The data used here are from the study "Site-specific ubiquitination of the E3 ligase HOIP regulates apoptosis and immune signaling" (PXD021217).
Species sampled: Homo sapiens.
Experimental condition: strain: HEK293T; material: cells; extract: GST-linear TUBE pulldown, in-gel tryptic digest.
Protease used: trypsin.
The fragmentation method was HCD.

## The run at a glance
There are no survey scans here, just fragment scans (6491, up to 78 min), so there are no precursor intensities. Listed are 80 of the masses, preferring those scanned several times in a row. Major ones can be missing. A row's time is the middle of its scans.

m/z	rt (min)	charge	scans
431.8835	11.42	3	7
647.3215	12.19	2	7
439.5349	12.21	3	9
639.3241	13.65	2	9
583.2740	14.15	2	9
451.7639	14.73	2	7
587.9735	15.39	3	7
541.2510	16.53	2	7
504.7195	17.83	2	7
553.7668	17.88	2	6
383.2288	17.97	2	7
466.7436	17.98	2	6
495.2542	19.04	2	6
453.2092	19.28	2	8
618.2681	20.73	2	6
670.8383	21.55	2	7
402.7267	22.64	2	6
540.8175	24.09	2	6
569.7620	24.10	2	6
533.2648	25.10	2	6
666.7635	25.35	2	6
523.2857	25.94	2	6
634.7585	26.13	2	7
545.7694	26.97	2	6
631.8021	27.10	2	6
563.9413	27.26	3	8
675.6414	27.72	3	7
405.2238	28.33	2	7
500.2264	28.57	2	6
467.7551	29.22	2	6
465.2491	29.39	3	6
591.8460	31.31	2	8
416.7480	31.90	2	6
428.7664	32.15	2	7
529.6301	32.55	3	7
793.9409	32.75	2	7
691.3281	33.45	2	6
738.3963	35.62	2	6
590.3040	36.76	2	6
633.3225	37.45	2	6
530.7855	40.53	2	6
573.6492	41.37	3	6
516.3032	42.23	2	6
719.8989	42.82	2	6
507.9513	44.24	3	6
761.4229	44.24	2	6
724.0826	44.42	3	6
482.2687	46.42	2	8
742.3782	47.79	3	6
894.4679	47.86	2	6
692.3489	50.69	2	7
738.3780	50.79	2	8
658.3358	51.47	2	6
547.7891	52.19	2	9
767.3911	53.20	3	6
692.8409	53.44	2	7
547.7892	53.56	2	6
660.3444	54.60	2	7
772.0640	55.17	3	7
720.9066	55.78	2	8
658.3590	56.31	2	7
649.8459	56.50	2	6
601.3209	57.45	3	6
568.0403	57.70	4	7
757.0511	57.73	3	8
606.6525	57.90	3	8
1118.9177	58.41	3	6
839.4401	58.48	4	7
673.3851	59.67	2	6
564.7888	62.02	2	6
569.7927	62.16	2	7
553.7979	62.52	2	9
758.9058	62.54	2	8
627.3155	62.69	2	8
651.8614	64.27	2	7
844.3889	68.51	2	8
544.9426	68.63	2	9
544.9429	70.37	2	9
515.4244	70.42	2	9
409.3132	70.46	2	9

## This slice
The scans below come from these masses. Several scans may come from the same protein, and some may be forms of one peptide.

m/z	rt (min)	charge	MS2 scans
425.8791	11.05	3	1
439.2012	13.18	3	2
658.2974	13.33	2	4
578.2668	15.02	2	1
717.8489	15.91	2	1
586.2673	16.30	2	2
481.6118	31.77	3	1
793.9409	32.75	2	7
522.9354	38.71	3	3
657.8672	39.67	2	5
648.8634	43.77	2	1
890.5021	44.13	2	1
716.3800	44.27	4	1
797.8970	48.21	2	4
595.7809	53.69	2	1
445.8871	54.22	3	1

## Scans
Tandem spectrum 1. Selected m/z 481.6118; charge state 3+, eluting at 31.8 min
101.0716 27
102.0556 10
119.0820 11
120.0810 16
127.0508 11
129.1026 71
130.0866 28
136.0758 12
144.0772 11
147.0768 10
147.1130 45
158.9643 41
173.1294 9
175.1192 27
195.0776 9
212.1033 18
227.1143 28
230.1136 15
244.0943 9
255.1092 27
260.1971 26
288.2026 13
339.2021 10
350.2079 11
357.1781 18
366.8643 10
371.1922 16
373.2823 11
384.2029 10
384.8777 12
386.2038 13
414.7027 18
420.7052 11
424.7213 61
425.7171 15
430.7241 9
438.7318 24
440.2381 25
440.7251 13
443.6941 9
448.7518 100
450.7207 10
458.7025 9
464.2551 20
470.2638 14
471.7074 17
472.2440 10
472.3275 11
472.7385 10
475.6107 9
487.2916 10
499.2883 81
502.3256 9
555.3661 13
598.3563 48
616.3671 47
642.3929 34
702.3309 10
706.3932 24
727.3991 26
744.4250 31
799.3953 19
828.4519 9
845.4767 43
Peptide: KQELVTQNELLK
Certainty: very high, 99%
Annotation: b4 = 499.29, y1-H2O = 129.10, b5 = 598.36, y5 = 616.37, y1 = 147.11, y7 = 845.48, y6 = 744.43, y1-NH3 = 130.09, Imm-Q = 101.07, y2 = 260.20, y6-NH3 = 727.40, int(NEL) = 357.18, b2-H2O 2+ = 120.08, int(QEL) = 371.19, int(QELV) = 470.26, b3 = 386.20, y3 = 373.28, b6 2+ = 350.21, Imm-E = 102.06, y4 = 502.33, y7-NH3 = 828.45, precursor-H2O 3+ = 475.61

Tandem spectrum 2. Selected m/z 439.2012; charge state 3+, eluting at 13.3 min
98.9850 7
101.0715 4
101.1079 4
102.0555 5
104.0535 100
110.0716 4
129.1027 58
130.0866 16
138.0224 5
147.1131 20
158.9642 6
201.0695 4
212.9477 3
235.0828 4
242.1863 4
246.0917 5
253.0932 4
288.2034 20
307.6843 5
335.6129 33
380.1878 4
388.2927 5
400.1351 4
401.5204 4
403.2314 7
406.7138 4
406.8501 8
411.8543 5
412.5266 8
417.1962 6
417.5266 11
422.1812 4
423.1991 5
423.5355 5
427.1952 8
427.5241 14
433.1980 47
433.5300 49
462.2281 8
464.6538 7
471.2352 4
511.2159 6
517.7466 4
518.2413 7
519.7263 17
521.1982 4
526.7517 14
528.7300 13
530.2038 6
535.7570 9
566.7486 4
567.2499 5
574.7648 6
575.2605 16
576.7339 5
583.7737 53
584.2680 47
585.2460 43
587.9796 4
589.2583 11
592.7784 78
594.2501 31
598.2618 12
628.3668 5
Peptide: MNEEKEELKK, carrying a calcium ion in place of two protons (+37.947 Da) at an undetermined site
Certainty: high, 90%
Annotation: Imm-M = 104.05, y9 2+ = 592.78, y1-H2O = 129.10, y9-H2O 2+ = 583.77, precursor-NH3 3+ = 433.53, y9-NH3 2+ = 584.27, precursor-H2O 3+ = 433.20, b9 2+ = 585.25, b5 2+ = 335.61, y1 = 147.11, y1-NH3 = 130.09, y8-H2O 2+ = 526.75, y8 2+ = 535.76, y7-H2O 2+ = 462.23, b7 2+ = 464.65, y5-H2O = 628.37, y3 = 388.29, b2 = 246.09, Imm-E = 102.06, b9-NH3 2+ = 576.73, int(LK) = 242.19, y7 2+ = 471.24, Imm-K = 101.11, b8 2+ = 521.20, b6 2+ = 400.14

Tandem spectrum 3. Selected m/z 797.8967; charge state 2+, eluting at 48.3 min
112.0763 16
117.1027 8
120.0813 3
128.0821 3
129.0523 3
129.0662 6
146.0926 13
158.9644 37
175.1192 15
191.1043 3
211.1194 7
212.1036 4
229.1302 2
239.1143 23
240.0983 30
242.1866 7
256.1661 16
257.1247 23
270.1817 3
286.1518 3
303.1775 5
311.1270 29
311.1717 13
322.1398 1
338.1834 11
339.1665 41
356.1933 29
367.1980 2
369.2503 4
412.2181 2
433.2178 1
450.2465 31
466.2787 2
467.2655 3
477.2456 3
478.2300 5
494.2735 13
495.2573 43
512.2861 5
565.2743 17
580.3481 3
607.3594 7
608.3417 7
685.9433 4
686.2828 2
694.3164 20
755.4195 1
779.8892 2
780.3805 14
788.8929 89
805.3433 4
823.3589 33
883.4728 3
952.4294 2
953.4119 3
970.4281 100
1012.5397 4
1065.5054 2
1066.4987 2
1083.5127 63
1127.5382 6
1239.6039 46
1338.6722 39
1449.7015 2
Peptide: QQVK(fo)IFEEDFQR
Certainty: high, 90%
Annotation: y7 = 970.43, precursor-H2O 2+ = 788.89, y8 = 1083.51, y9 = 1239.60, b4-NH3 = 495.26, b3-NH3 = 339.17, y10 = 1338.67, y6 = 823.36, y3 = 450.25, b2-NH3 = 240.10, b3 = 356.19, b2-H2O = 239.11, b2 = 257.12, y5 = 694.32, y4 = 565.27, int(VK(fo)) = 256.17, y1 = 175.12, b4-H2O = 494.27, b3-H2O = 338.18, b5-NH3 = 608.34, int(K(fo)I-CO) = 242.19, b5-H2O = 607.36, b9-H2O = 1127.54, b4 = 512.29, y2 = 303.18, y6-H2O = 805.34, int(VK(fo)I) = 369.25, int(K(fo)I) = 270.18, Imm-F = 120.08, b7-H2O = 883.47, y2-NH3 = 286.15, y11-NH3 = 1449.70, y8-H2O = 1065.51, a2 = 229.13, y3-NH3 = 433.22

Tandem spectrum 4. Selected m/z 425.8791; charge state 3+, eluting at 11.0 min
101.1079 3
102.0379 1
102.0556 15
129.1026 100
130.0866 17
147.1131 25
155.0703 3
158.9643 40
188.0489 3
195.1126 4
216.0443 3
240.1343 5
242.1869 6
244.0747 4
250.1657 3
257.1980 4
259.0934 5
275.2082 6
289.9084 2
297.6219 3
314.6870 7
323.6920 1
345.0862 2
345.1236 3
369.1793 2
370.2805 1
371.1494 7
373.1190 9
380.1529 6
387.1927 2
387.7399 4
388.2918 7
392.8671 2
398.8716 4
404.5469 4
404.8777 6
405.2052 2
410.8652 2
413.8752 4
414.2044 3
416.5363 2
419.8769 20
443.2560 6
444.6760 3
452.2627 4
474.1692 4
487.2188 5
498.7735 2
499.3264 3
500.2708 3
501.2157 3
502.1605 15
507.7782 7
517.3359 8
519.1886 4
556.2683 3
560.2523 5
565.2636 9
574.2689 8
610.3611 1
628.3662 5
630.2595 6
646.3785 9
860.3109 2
Against scan 2, the neutral mass is about 39.97 Da lighter. The peaks in common include scan 2's y1 and y3. Moved by the same mass, divided by the ion's charge: scan 2's b6 2+ to 380.15, b7 2+ to 444.68, b8 2+ to 501.22, b9 2+ to 565.26.
Peptide: M(ox)NE(-h2o)EKEELKK
Certainty: moderate, 65%
Close rivals: M(ox)NEE(-h2o)KEELKK, very low, 20%
Annotation, assuming the first: y1-H2O = 129.10, y1 = 147.11, precursor-H2O 3+ = 419.88, y1-NH3 = 130.09, b4 = 502.16, Imm-E = 102.06, y5 = 646.38, b3 = 373.12, b9 2+ = 565.26, y4 = 517.34, y5-H2O 2+ = 314.69, b6-H2O 2+ = 371.15, y3 = 388.29, y8 2+ = 507.78, b6 2+ = 380.15, int(LK) = 242.19, precursor-CH4SO 3+ isotope = 404.88, y7-H2O 2+ = 443.26, y2 = 275.21, b5 = 630.26, int(EE) = 259.09, y5-H2O = 628.37, y2-H2O = 257.20, precursor-CH4SO 3+ = 404.55, y6 2+ = 387.74, a4 = 474.17, b2-H2O = 244.07, y7 2+ = 452.26, int(KEEL) = 500.27, y4-H2O = 499.33, b8 2+ = 501.22, Imm-K = 101.11, b7 2+ = 444.68, a3 = 345.12, y4-H2O 2+ = 250.17, int(E(-h2o)EK) = 369.18, y8-H2O 2+ = 498.77, y3-H2O = 370.28, y5 2+ = 323.69

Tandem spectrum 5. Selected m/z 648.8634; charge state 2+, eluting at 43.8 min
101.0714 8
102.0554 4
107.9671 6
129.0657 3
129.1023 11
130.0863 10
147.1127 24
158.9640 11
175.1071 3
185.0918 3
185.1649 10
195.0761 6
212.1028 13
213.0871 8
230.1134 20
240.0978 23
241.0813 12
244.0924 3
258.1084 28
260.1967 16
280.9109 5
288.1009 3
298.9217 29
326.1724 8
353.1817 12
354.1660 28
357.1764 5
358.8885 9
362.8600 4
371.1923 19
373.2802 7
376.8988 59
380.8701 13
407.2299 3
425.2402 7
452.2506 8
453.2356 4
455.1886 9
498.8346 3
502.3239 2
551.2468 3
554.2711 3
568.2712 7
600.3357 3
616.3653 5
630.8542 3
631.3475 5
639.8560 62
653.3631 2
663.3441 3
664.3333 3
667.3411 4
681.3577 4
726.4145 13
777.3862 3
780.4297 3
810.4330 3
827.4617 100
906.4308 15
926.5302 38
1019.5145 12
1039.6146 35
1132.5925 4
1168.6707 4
Relative to scan 1, this peptide measures about 146.10 Da lighter. Recurring here: scan 1's y1, y2, y3, y4 and y5.
Peptide: QELVT(-h2o)QNELLK
Certainty: low, 55%
Close rivals: none of these, low, 45%
Annotation: y7 = 827.46, precursor-H2O 2+ = 639.86, y8 = 926.53, y9 = 1039.61, b2 = 258.11, b3-NH3 = 354.17, y1 = 147.11, b2-H2O = 240.10, a2 = 230.11, b3 = 371.19, y2 = 260.20, b8-H2O = 906.43, int(T(-h2o)Q) = 212.10, y6-H2O = 726.41, b2-NH3 = 241.08, b3-H2O = 353.18, b9-H2O = 1019.51, y1-H2O = 129.10, y1-NH3 = 130.09, int(T(-h2o)QNE) = 455.19, a1 = 101.07, b4-H2O = 452.25, y3 = 373.28, int(ELVT(-h2o)) = 425.24, y5 = 616.37, int(NEL) = 357.18, b4-NH3 = 453.24, b10-H2O = 1132.59, b6 = 681.36, Imm-E = 102.06, b6-NH3 = 664.33, b6-H2O = 663.34, int(NE) = 244.09, b7-H2O = 777.39, y7-NH3 = 810.43, a6 = 653.36, y4 = 502.32

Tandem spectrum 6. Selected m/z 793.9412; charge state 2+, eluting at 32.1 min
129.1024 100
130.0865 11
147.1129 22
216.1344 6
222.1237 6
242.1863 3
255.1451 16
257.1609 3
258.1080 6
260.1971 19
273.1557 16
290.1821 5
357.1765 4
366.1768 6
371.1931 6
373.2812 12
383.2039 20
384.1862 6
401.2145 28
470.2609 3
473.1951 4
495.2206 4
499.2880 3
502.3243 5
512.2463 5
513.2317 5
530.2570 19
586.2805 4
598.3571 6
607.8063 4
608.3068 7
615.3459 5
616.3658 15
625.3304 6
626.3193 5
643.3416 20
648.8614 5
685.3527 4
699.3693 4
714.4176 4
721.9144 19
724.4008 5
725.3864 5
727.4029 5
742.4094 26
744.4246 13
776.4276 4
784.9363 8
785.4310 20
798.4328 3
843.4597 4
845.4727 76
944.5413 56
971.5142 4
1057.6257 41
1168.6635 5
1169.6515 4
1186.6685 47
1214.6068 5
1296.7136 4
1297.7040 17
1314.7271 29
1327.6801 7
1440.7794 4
Peptide: KENKELTLENQIK
Certainty: high, 90%
Annotation: y1-H2O = 129.10, y7 = 845.47, b6 = 742.41, y1 = 147.11, precursor-NH3 2+ = 785.43, y2 = 260.20, y6 = 744.42, y1-NH3 = 130.09, precursor-H2O 2+ = 784.94, b11 = 1327.68, b6-NH3 = 725.39, b6-H2O = 724.40, y6-NH3 = 727.40, b12 = 1440.78, a6 = 714.42, int(LEN) = 357.18, b7 = 843.46, b8-NH3 2+ = 470.26, y2-H2O = 242.19

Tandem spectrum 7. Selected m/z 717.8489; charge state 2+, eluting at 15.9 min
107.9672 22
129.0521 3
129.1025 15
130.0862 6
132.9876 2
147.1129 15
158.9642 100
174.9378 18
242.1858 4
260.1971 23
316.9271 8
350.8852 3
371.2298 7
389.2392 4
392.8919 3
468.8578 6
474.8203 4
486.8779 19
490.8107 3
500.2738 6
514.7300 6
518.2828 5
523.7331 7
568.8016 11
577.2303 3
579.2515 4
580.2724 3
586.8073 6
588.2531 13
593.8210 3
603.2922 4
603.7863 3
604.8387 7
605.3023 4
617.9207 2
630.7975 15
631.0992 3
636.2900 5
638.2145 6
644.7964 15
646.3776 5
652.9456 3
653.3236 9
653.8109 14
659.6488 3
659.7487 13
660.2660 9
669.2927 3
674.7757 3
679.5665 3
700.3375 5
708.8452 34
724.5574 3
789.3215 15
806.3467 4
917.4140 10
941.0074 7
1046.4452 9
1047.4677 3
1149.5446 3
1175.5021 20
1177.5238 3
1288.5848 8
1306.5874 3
Peptide: ERMNEEKEELK
Certainty: very high, 99%
Annotation: precursor-H2O 2+ = 708.85, y2 = 260.20, b9 = 1175.50, y1 = 147.11, b10 2+ = 644.80, y1-H2O = 129.10, b6 = 789.32, b9 2+ = 588.25, b7 = 917.41, y10 2+ = 653.32, b10 = 1288.58, b8 2+ = 523.73, y3-H2O = 371.23, b8-H2O 2+ = 514.73, y4-H2O = 500.27, y1-NH3 = 130.09, y4 = 518.28, y5 = 646.38, y2-H2O = 242.19, b9-H2O 2+ = 579.25, y3 = 389.24, y9 = 1149.54

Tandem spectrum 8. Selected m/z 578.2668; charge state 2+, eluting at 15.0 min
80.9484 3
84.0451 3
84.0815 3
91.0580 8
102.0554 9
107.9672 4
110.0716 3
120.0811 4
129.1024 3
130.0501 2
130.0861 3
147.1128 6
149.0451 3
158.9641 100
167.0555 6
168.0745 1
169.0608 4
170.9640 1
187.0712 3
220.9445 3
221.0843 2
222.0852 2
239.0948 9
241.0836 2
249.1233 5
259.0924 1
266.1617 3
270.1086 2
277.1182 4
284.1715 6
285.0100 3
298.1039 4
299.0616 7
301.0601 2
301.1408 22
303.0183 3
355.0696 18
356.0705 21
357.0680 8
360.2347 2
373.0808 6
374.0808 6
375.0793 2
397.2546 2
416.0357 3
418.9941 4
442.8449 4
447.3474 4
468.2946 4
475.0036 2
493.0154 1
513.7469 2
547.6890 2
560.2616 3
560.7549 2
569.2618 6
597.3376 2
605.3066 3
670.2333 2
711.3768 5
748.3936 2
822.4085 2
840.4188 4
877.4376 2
Peptide: EGEENEALHK
Certainty: very high, 99%
Annotation: a1 = 102.06, y2 = 284.17, precursor-H2O 2+ = 569.26, y1 = 147.11, y6 = 711.38, b3-H2O = 298.10, b2-H2O = 169.06, y7 = 840.42, y4 = 468.29, b2 = 187.07, y2-H2O = 266.16, Imm-H = 110.07, y1-H2O = 129.10, Imm-K-NH3 = 84.08, y1-NH3 = 130.09, Imm-E-H2O = 84.05, y5 = 597.34, y3 = 397.25, y9 2+ = 513.75, b6-H2O = 670.23, y7-H2O = 822.41

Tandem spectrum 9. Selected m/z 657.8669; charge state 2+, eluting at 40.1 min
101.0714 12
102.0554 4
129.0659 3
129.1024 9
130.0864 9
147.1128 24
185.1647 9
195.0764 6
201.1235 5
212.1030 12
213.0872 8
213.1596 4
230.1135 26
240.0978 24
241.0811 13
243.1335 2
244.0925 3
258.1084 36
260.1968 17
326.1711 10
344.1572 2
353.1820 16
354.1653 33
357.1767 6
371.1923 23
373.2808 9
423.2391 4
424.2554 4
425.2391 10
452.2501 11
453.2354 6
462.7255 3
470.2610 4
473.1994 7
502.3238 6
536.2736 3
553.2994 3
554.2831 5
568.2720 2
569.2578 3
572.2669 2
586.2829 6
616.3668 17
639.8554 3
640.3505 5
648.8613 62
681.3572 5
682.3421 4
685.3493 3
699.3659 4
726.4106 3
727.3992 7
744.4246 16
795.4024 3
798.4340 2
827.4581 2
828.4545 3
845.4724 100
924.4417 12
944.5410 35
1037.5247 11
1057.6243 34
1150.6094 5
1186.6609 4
Compared with scan 1, this peptide measures about 128.09 Da lighter. Shared peaks include scan 1's y1, y2, y3, y4, y5, y6 and y7. Moved by the same mass: scan 1's b3 to 258.11 (b2 here), b4 to 371.19 (b3 here), b5 to 470.26 (b4 here).
Peptide: QELVTQNELLK
Certainty: very high, 99%
Annotation: y7 = 845.47, precursor-H2O 2+ = 648.86, b2 = 258.11, y8 = 944.54, y9 = 1057.62, b3-NH3 = 354.17, a2 = 230.11, y1 = 147.11, b2-H2O = 240.10, b3 = 371.19, y5 = 616.37, y2 = 260.20, b3-H2O = 353.18, y6 = 744.42, b2-NH3 = 241.08, b8-H2O = 924.44, a1 = 101.07, b4-H2O = 452.25, b9-H2O = 1037.52, y1-H2O = 129.10, y3 = 373.28, int(LV-CO) = 185.16, y1-NH3 = 130.09, int(TQNE) = 473.20, y6-NH3 = 727.40, b4-NH3 = 453.24, int(NEL) = 357.18, y4 = 502.32, b5-NH3 = 554.28, b10-H2O = 1150.61, b6-H2O = 681.36, int(VT) = 201.12, b4 = 470.26, y7 2+ = 423.24, Imm-E = 102.06, y10 = 1186.66, int(LV) = 213.16, b6-NH3 = 682.34, b6 = 699.37, int(NE) = 244.09, y6-H2O = 726.41, b7-H2O = 795.40, b5-H2O = 553.30, y7-H2O = 827.46, int(EL) = 243.13, int(TQN) = 344.16

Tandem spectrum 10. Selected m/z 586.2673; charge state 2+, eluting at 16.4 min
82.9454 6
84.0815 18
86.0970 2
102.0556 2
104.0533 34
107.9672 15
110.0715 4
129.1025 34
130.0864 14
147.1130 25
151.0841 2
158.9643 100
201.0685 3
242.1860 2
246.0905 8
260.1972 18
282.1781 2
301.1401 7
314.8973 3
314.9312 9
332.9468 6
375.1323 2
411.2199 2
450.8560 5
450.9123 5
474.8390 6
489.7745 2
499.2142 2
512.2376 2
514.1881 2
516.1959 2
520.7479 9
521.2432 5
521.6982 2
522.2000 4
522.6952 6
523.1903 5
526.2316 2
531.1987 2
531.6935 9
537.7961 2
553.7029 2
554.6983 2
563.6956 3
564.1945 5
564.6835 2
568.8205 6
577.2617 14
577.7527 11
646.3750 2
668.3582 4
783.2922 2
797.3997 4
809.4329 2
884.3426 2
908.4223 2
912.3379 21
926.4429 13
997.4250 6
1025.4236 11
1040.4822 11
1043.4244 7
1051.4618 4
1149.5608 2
Relative to scan 7, this peptide measures about 263.16 Da lighter. Recurring here: scan 7's y1 and y2. Moved by the same mass: scan 7's b9 to 912.34 (b7 here), b10 to 1025.42 (b8 here).
Peptide: MNEEKEELK + a sodium ion in place of a proton (+21.982 Da) (site open)
Certainty: high, 90%
Annotation: y1-H2O = 129.10, Imm-M = 104.05, y1 = 147.11, b7 = 912.34, Imm-K-NH3 = 84.08, y2 = 260.20, precursor-H2O 2+ = 577.26, y1-NH3 = 130.09, y7 = 926.44, y8 = 1040.48, precursor-NH3 2+ = 577.75, b8 = 1025.42, y8 2+ = 520.75, b2 = 246.09, a8 = 997.43, y5 = 668.36, y6 = 797.40, Imm-L/I = 86.10, y8-NH3 2+ = 512.24, y3 = 411.22, a7 = 884.34, y7-H2O = 908.42, b3 = 375.13, Imm-E = 102.06, y2-H2O = 242.19

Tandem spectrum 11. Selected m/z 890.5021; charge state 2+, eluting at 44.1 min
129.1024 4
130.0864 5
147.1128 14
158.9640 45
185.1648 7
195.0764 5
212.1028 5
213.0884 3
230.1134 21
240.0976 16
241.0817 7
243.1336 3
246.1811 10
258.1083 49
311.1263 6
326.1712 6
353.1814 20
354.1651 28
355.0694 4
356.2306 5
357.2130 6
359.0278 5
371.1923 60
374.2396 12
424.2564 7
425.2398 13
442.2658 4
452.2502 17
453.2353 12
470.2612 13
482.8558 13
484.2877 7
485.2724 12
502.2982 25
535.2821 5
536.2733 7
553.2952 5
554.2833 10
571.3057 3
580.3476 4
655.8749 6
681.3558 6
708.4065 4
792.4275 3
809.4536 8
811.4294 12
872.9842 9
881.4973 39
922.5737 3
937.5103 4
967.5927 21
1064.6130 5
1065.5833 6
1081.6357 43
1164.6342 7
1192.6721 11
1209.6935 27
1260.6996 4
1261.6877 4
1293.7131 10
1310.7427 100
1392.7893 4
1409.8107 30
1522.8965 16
Compared with scan 9, this peptide measures about 465.27 Da heavier. Recurring here: scan 9's b2, b3, b4 and y1. Moved by the same mass, divided by the ion's charge: that scan's y4 to 967.59 (y8 here), y5 to 1081.64 (y9 here), y6 to 1209.69 (y10 here), y7 to 1310.74 (y11 here), y7 2+ to 655.87 (y11 2+ here).
Peptide: QELVTQNE(-h2o)LLKQQVK
Certainty: low, 60%
Close rivals: none of these, low, 40%
Annotation: y11 = 1310.74, b3 = 371.19, b2 = 258.11, y9 = 1081.64, precursor-H2O 2+ = 881.50, y12 = 1409.81, b3-NH3 = 354.17, y10 = 1209.69, y4 = 502.30, a2 = 230.11, y8 = 967.59, b3-H2O = 353.18, b4-H2O = 452.25, y13 = 1522.90, b2-H2O = 240.10, y1 = 147.11, b4 = 470.26, b4-NH3 = 453.24, y4-NH3 = 485.27, y3 = 374.24, y10-NH3 = 1192.67, b5-NH3 = 554.28, y11-NH3 = 1293.71, y2 = 246.18, b2-NH3 = 241.08, y4-H2O = 484.29, b6-H2O = 681.36, y11 2+ = 655.87, y3-NH3 = 357.21, y1-NH3 = 130.09, b5-H2O = 553.30, y9-NH3 = 1064.61, y3-H2O = 356.23, b11-NH3 = 1261.69, a4 = 442.27, y1-H2O = 129.10, b11-H2O = 1260.70, y12-NH3 = 1392.79, int(EL) = 243.13, b5 = 571.31

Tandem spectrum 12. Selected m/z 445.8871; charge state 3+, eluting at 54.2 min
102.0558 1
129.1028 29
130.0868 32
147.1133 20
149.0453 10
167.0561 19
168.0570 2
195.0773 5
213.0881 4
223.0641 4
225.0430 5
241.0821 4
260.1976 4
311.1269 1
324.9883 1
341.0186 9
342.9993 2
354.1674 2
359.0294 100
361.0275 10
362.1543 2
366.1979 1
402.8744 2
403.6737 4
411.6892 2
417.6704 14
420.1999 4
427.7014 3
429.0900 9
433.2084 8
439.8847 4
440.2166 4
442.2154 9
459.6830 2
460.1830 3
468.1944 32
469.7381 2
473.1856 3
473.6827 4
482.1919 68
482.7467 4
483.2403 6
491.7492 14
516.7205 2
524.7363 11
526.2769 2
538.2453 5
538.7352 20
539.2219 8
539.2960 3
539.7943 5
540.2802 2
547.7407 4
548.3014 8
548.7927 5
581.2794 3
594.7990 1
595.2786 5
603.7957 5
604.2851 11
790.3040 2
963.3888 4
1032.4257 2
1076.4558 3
Peptide: ENDSMKEELLK
Certainty: low, 50%
Close rivals: none of these, low, 50%
Annotation: b8 2+ = 482.19, y1-NH3 = 130.09, y1-H2O = 129.10, y1 = 147.11, b9 2+ = 538.74, b7 2+ = 417.67, b10 2+ = 595.28, precursor-NH3 3+ = 440.22, precursor-H2O 3+ = 439.88, b8 = 963.39, b8-NH3 2+ = 473.68, y2 = 260.20, b8-H2O 2+ = 473.19, b9 = 1076.46, y10 3+ = 402.87, y10-H2O 2+ = 594.80, a1 = 102.06

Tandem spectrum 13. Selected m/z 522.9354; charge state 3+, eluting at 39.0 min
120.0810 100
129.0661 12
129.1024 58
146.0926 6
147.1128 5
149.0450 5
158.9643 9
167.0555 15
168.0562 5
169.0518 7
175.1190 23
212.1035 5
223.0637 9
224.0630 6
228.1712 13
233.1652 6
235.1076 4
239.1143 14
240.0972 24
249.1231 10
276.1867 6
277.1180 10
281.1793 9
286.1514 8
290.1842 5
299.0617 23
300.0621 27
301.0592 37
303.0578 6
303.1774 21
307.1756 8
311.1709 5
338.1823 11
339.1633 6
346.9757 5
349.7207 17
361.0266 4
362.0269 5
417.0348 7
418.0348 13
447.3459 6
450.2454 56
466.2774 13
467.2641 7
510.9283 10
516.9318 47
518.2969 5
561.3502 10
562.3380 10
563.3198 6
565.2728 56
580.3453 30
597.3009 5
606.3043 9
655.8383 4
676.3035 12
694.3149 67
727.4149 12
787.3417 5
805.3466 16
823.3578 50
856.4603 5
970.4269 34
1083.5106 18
Against scan 3, this peptide measures about 27.99 Da lighter. Shared peaks include scan 3's y1, y2, y3, y4, y5, y6, y7 and y8.
Peptide: QQVKIFEEDFQR
Certainty: very high, 99%
Annotation: Imm-F = 120.08, y5 = 694.31, y4 = 565.27, y3 = 450.25, y6 = 823.36, precursor-H2O 3+ = 516.93, y7 = 970.43, b5-NH3 = 580.35, b2-NH3 = 240.10, y1 = 175.12, y2 = 303.18, y8 = 1083.51, y6-H2O = 805.35, b2-H2O = 239.11, int(VK) = 228.17, b4-H2O = 466.28, b6-NH3 = 727.41, y5-H2O = 676.30, b3-H2O = 338.18, int(FE) = 277.12, int(FE-CO) = 249.12, y9 2+ = 606.30, y2-NH3 = 286.15, b4-NH3 = 467.26, b3-NH3 = 339.16, y9-H2O 2+ = 597.30, b7-NH3 = 856.46, int(KIFE) = 518.30, b5-H2O 2+ = 290.18, y10 2+ = 655.84

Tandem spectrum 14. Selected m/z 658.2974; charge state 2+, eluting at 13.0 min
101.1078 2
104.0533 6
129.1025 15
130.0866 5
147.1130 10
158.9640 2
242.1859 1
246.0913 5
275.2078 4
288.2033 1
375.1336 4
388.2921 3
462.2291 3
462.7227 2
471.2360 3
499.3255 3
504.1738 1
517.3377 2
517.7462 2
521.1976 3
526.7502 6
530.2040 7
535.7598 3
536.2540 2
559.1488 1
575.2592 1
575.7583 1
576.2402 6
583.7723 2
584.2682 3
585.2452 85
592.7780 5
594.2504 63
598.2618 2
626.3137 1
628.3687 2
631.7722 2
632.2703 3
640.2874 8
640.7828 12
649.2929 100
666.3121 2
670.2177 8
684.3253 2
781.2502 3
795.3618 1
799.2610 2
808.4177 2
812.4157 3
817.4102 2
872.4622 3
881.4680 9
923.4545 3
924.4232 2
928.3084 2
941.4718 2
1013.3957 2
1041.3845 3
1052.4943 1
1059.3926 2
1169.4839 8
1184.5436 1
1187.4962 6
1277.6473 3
Same neutral mass and time as scan 2, whose b2, b8 2+, b9 2+, y3, y7 2+, y8 2+ and y9 2+ recur. So it is probably the same peptide, though this scan can't settle it alone.
Peptide: unknown

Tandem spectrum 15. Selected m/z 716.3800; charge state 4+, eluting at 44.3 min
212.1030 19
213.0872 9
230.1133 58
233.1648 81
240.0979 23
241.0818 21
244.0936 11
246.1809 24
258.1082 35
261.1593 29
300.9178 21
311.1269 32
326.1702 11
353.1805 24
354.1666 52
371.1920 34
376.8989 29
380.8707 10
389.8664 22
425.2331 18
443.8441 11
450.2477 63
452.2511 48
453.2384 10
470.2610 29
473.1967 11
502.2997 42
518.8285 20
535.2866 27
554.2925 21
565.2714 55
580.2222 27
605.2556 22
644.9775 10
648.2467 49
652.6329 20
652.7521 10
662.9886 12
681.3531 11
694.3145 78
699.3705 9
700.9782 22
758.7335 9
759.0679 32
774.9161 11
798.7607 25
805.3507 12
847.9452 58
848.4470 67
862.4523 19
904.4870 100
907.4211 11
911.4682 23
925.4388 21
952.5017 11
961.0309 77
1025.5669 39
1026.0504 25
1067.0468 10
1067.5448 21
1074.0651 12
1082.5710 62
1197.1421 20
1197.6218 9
Against scan 13, this peptide measures about 1295.71 Da heavier. Shared peaks include scan 13's y3, y4 and y5.
Peptide: QELVTQNELLKQQVKIFEEDFQR
Certainty: very high, 99%
Annotation: y14 2+ = 904.49, int(IF-CO) = 233.16, y5 = 694.31, y15 2+ = 961.03, y13 2+ isotope = 848.45, y3 = 450.25, y17 2+ = 1082.57, y13 2+ = 847.95, a2 = 230.11, y4 = 565.27, b3-NH3 = 354.17, b4-H2O = 452.25, b2 = 258.11, b3 = 371.19, b4 = 470.26, int(IF) = 261.16, b3-H2O = 353.18, b2-H2O = 240.10, b2-NH3 = 241.08, y6-H2O = 805.35, y17-NH3 2+ = 1074.07, int(NE) = 244.09, int(TQNE) = 473.20, b6-H2O = 681.35, b4-NH3 = 453.24, b6 = 699.37

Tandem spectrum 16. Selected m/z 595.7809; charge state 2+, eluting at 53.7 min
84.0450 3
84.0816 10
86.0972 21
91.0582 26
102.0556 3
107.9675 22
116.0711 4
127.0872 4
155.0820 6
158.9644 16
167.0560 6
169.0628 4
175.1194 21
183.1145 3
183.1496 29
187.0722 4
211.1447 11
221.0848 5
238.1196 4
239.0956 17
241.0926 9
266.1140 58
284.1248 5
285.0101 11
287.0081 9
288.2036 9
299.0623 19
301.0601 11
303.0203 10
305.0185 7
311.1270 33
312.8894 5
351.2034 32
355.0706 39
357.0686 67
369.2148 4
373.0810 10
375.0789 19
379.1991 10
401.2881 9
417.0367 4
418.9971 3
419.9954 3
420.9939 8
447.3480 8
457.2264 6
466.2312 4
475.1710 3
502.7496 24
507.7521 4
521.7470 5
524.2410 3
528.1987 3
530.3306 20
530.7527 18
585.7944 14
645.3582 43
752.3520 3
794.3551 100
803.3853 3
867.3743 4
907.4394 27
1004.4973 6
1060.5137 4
Peptide: EGPLC[+45.9877]DELIR
Certainty: high, 90%
Annotation: y6 = 794.36, b3-H2O = 266.11, y5 = 645.36, int(PL-CO) = 183.15, y7 = 907.44, y8 2+ = 502.75, y1 = 175.12, Imm-L/I = 86.10, y4 = 530.33, int(PL) = 211.14, b4-H2O = 379.20, y3 = 401.29, y2 = 288.20, int(GP) = 155.08, y8 = 1004.50, b3 = 284.12, b2-H2O = 169.06, int(GP-CO) = 127.09, b2 = 187.07, b5-H2O = 528.20, Imm-E-H2O = 84.05, int(PLC[+45.9877]D) = 475.17, a1 = 102.06

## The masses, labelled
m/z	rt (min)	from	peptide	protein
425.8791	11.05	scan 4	M(ox)NE(-h2o)EKEELKK (site uncertain)	TNIP1
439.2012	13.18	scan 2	MNEEKEELKK, carrying a calcium ion in place of two protons (+37.947 Da) at an undetermined site	TNIP1
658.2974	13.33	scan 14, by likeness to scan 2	MNEEKEELKK and a calcium ion in place of two protons (+37.947 Da), position not fixed by the fragments	TNIP1
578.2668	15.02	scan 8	EGEENEALHK	USP48
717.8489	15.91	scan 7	ERMNEEKEELK	TNIP1
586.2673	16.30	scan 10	MNEEKEELK and a sodium ion in place of a proton (+21.982 Da), position not fixed by the fragments	TNIP1
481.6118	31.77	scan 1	KQELVTQNELLK	TNIP1
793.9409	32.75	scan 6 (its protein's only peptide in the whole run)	KENKELTLENQIK	JMJD1C (rests on one peptide)
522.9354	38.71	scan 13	QQVKIFEEDFQR	TNIP1
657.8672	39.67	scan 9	QELVTQNELLK	TNIP1
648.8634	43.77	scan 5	QELVT(-h2o)QNELLK (uncertain)	TNIP1, if the peptide is right
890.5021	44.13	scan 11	QELVTQNE(-h2o)LLKQQVK (uncertain)	TNIP1, if the peptide is right
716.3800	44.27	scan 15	QELVTQNELLKQQVKIFEEDFQR	TNIP1
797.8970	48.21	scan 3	QQVK(fo)IFEEDFQR	TNIP1
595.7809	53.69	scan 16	EGPLC[+45.9877]DELIR	EFTUD2
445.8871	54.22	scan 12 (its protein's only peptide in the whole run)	ENDSMKEELLK (uncertain)	MTCL2, if the peptide is right (rests on one peptide)

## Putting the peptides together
- Scans 1, 2, 3, 4, 7, 9, 10, 13 and 15: 7 peptides of TNFAIP3-interacting protein 1 (TNIP1, Q15025). These scans cover residues 452-475 and 481-492 of its 636 residues. Scans 5 and 11 may belong here too.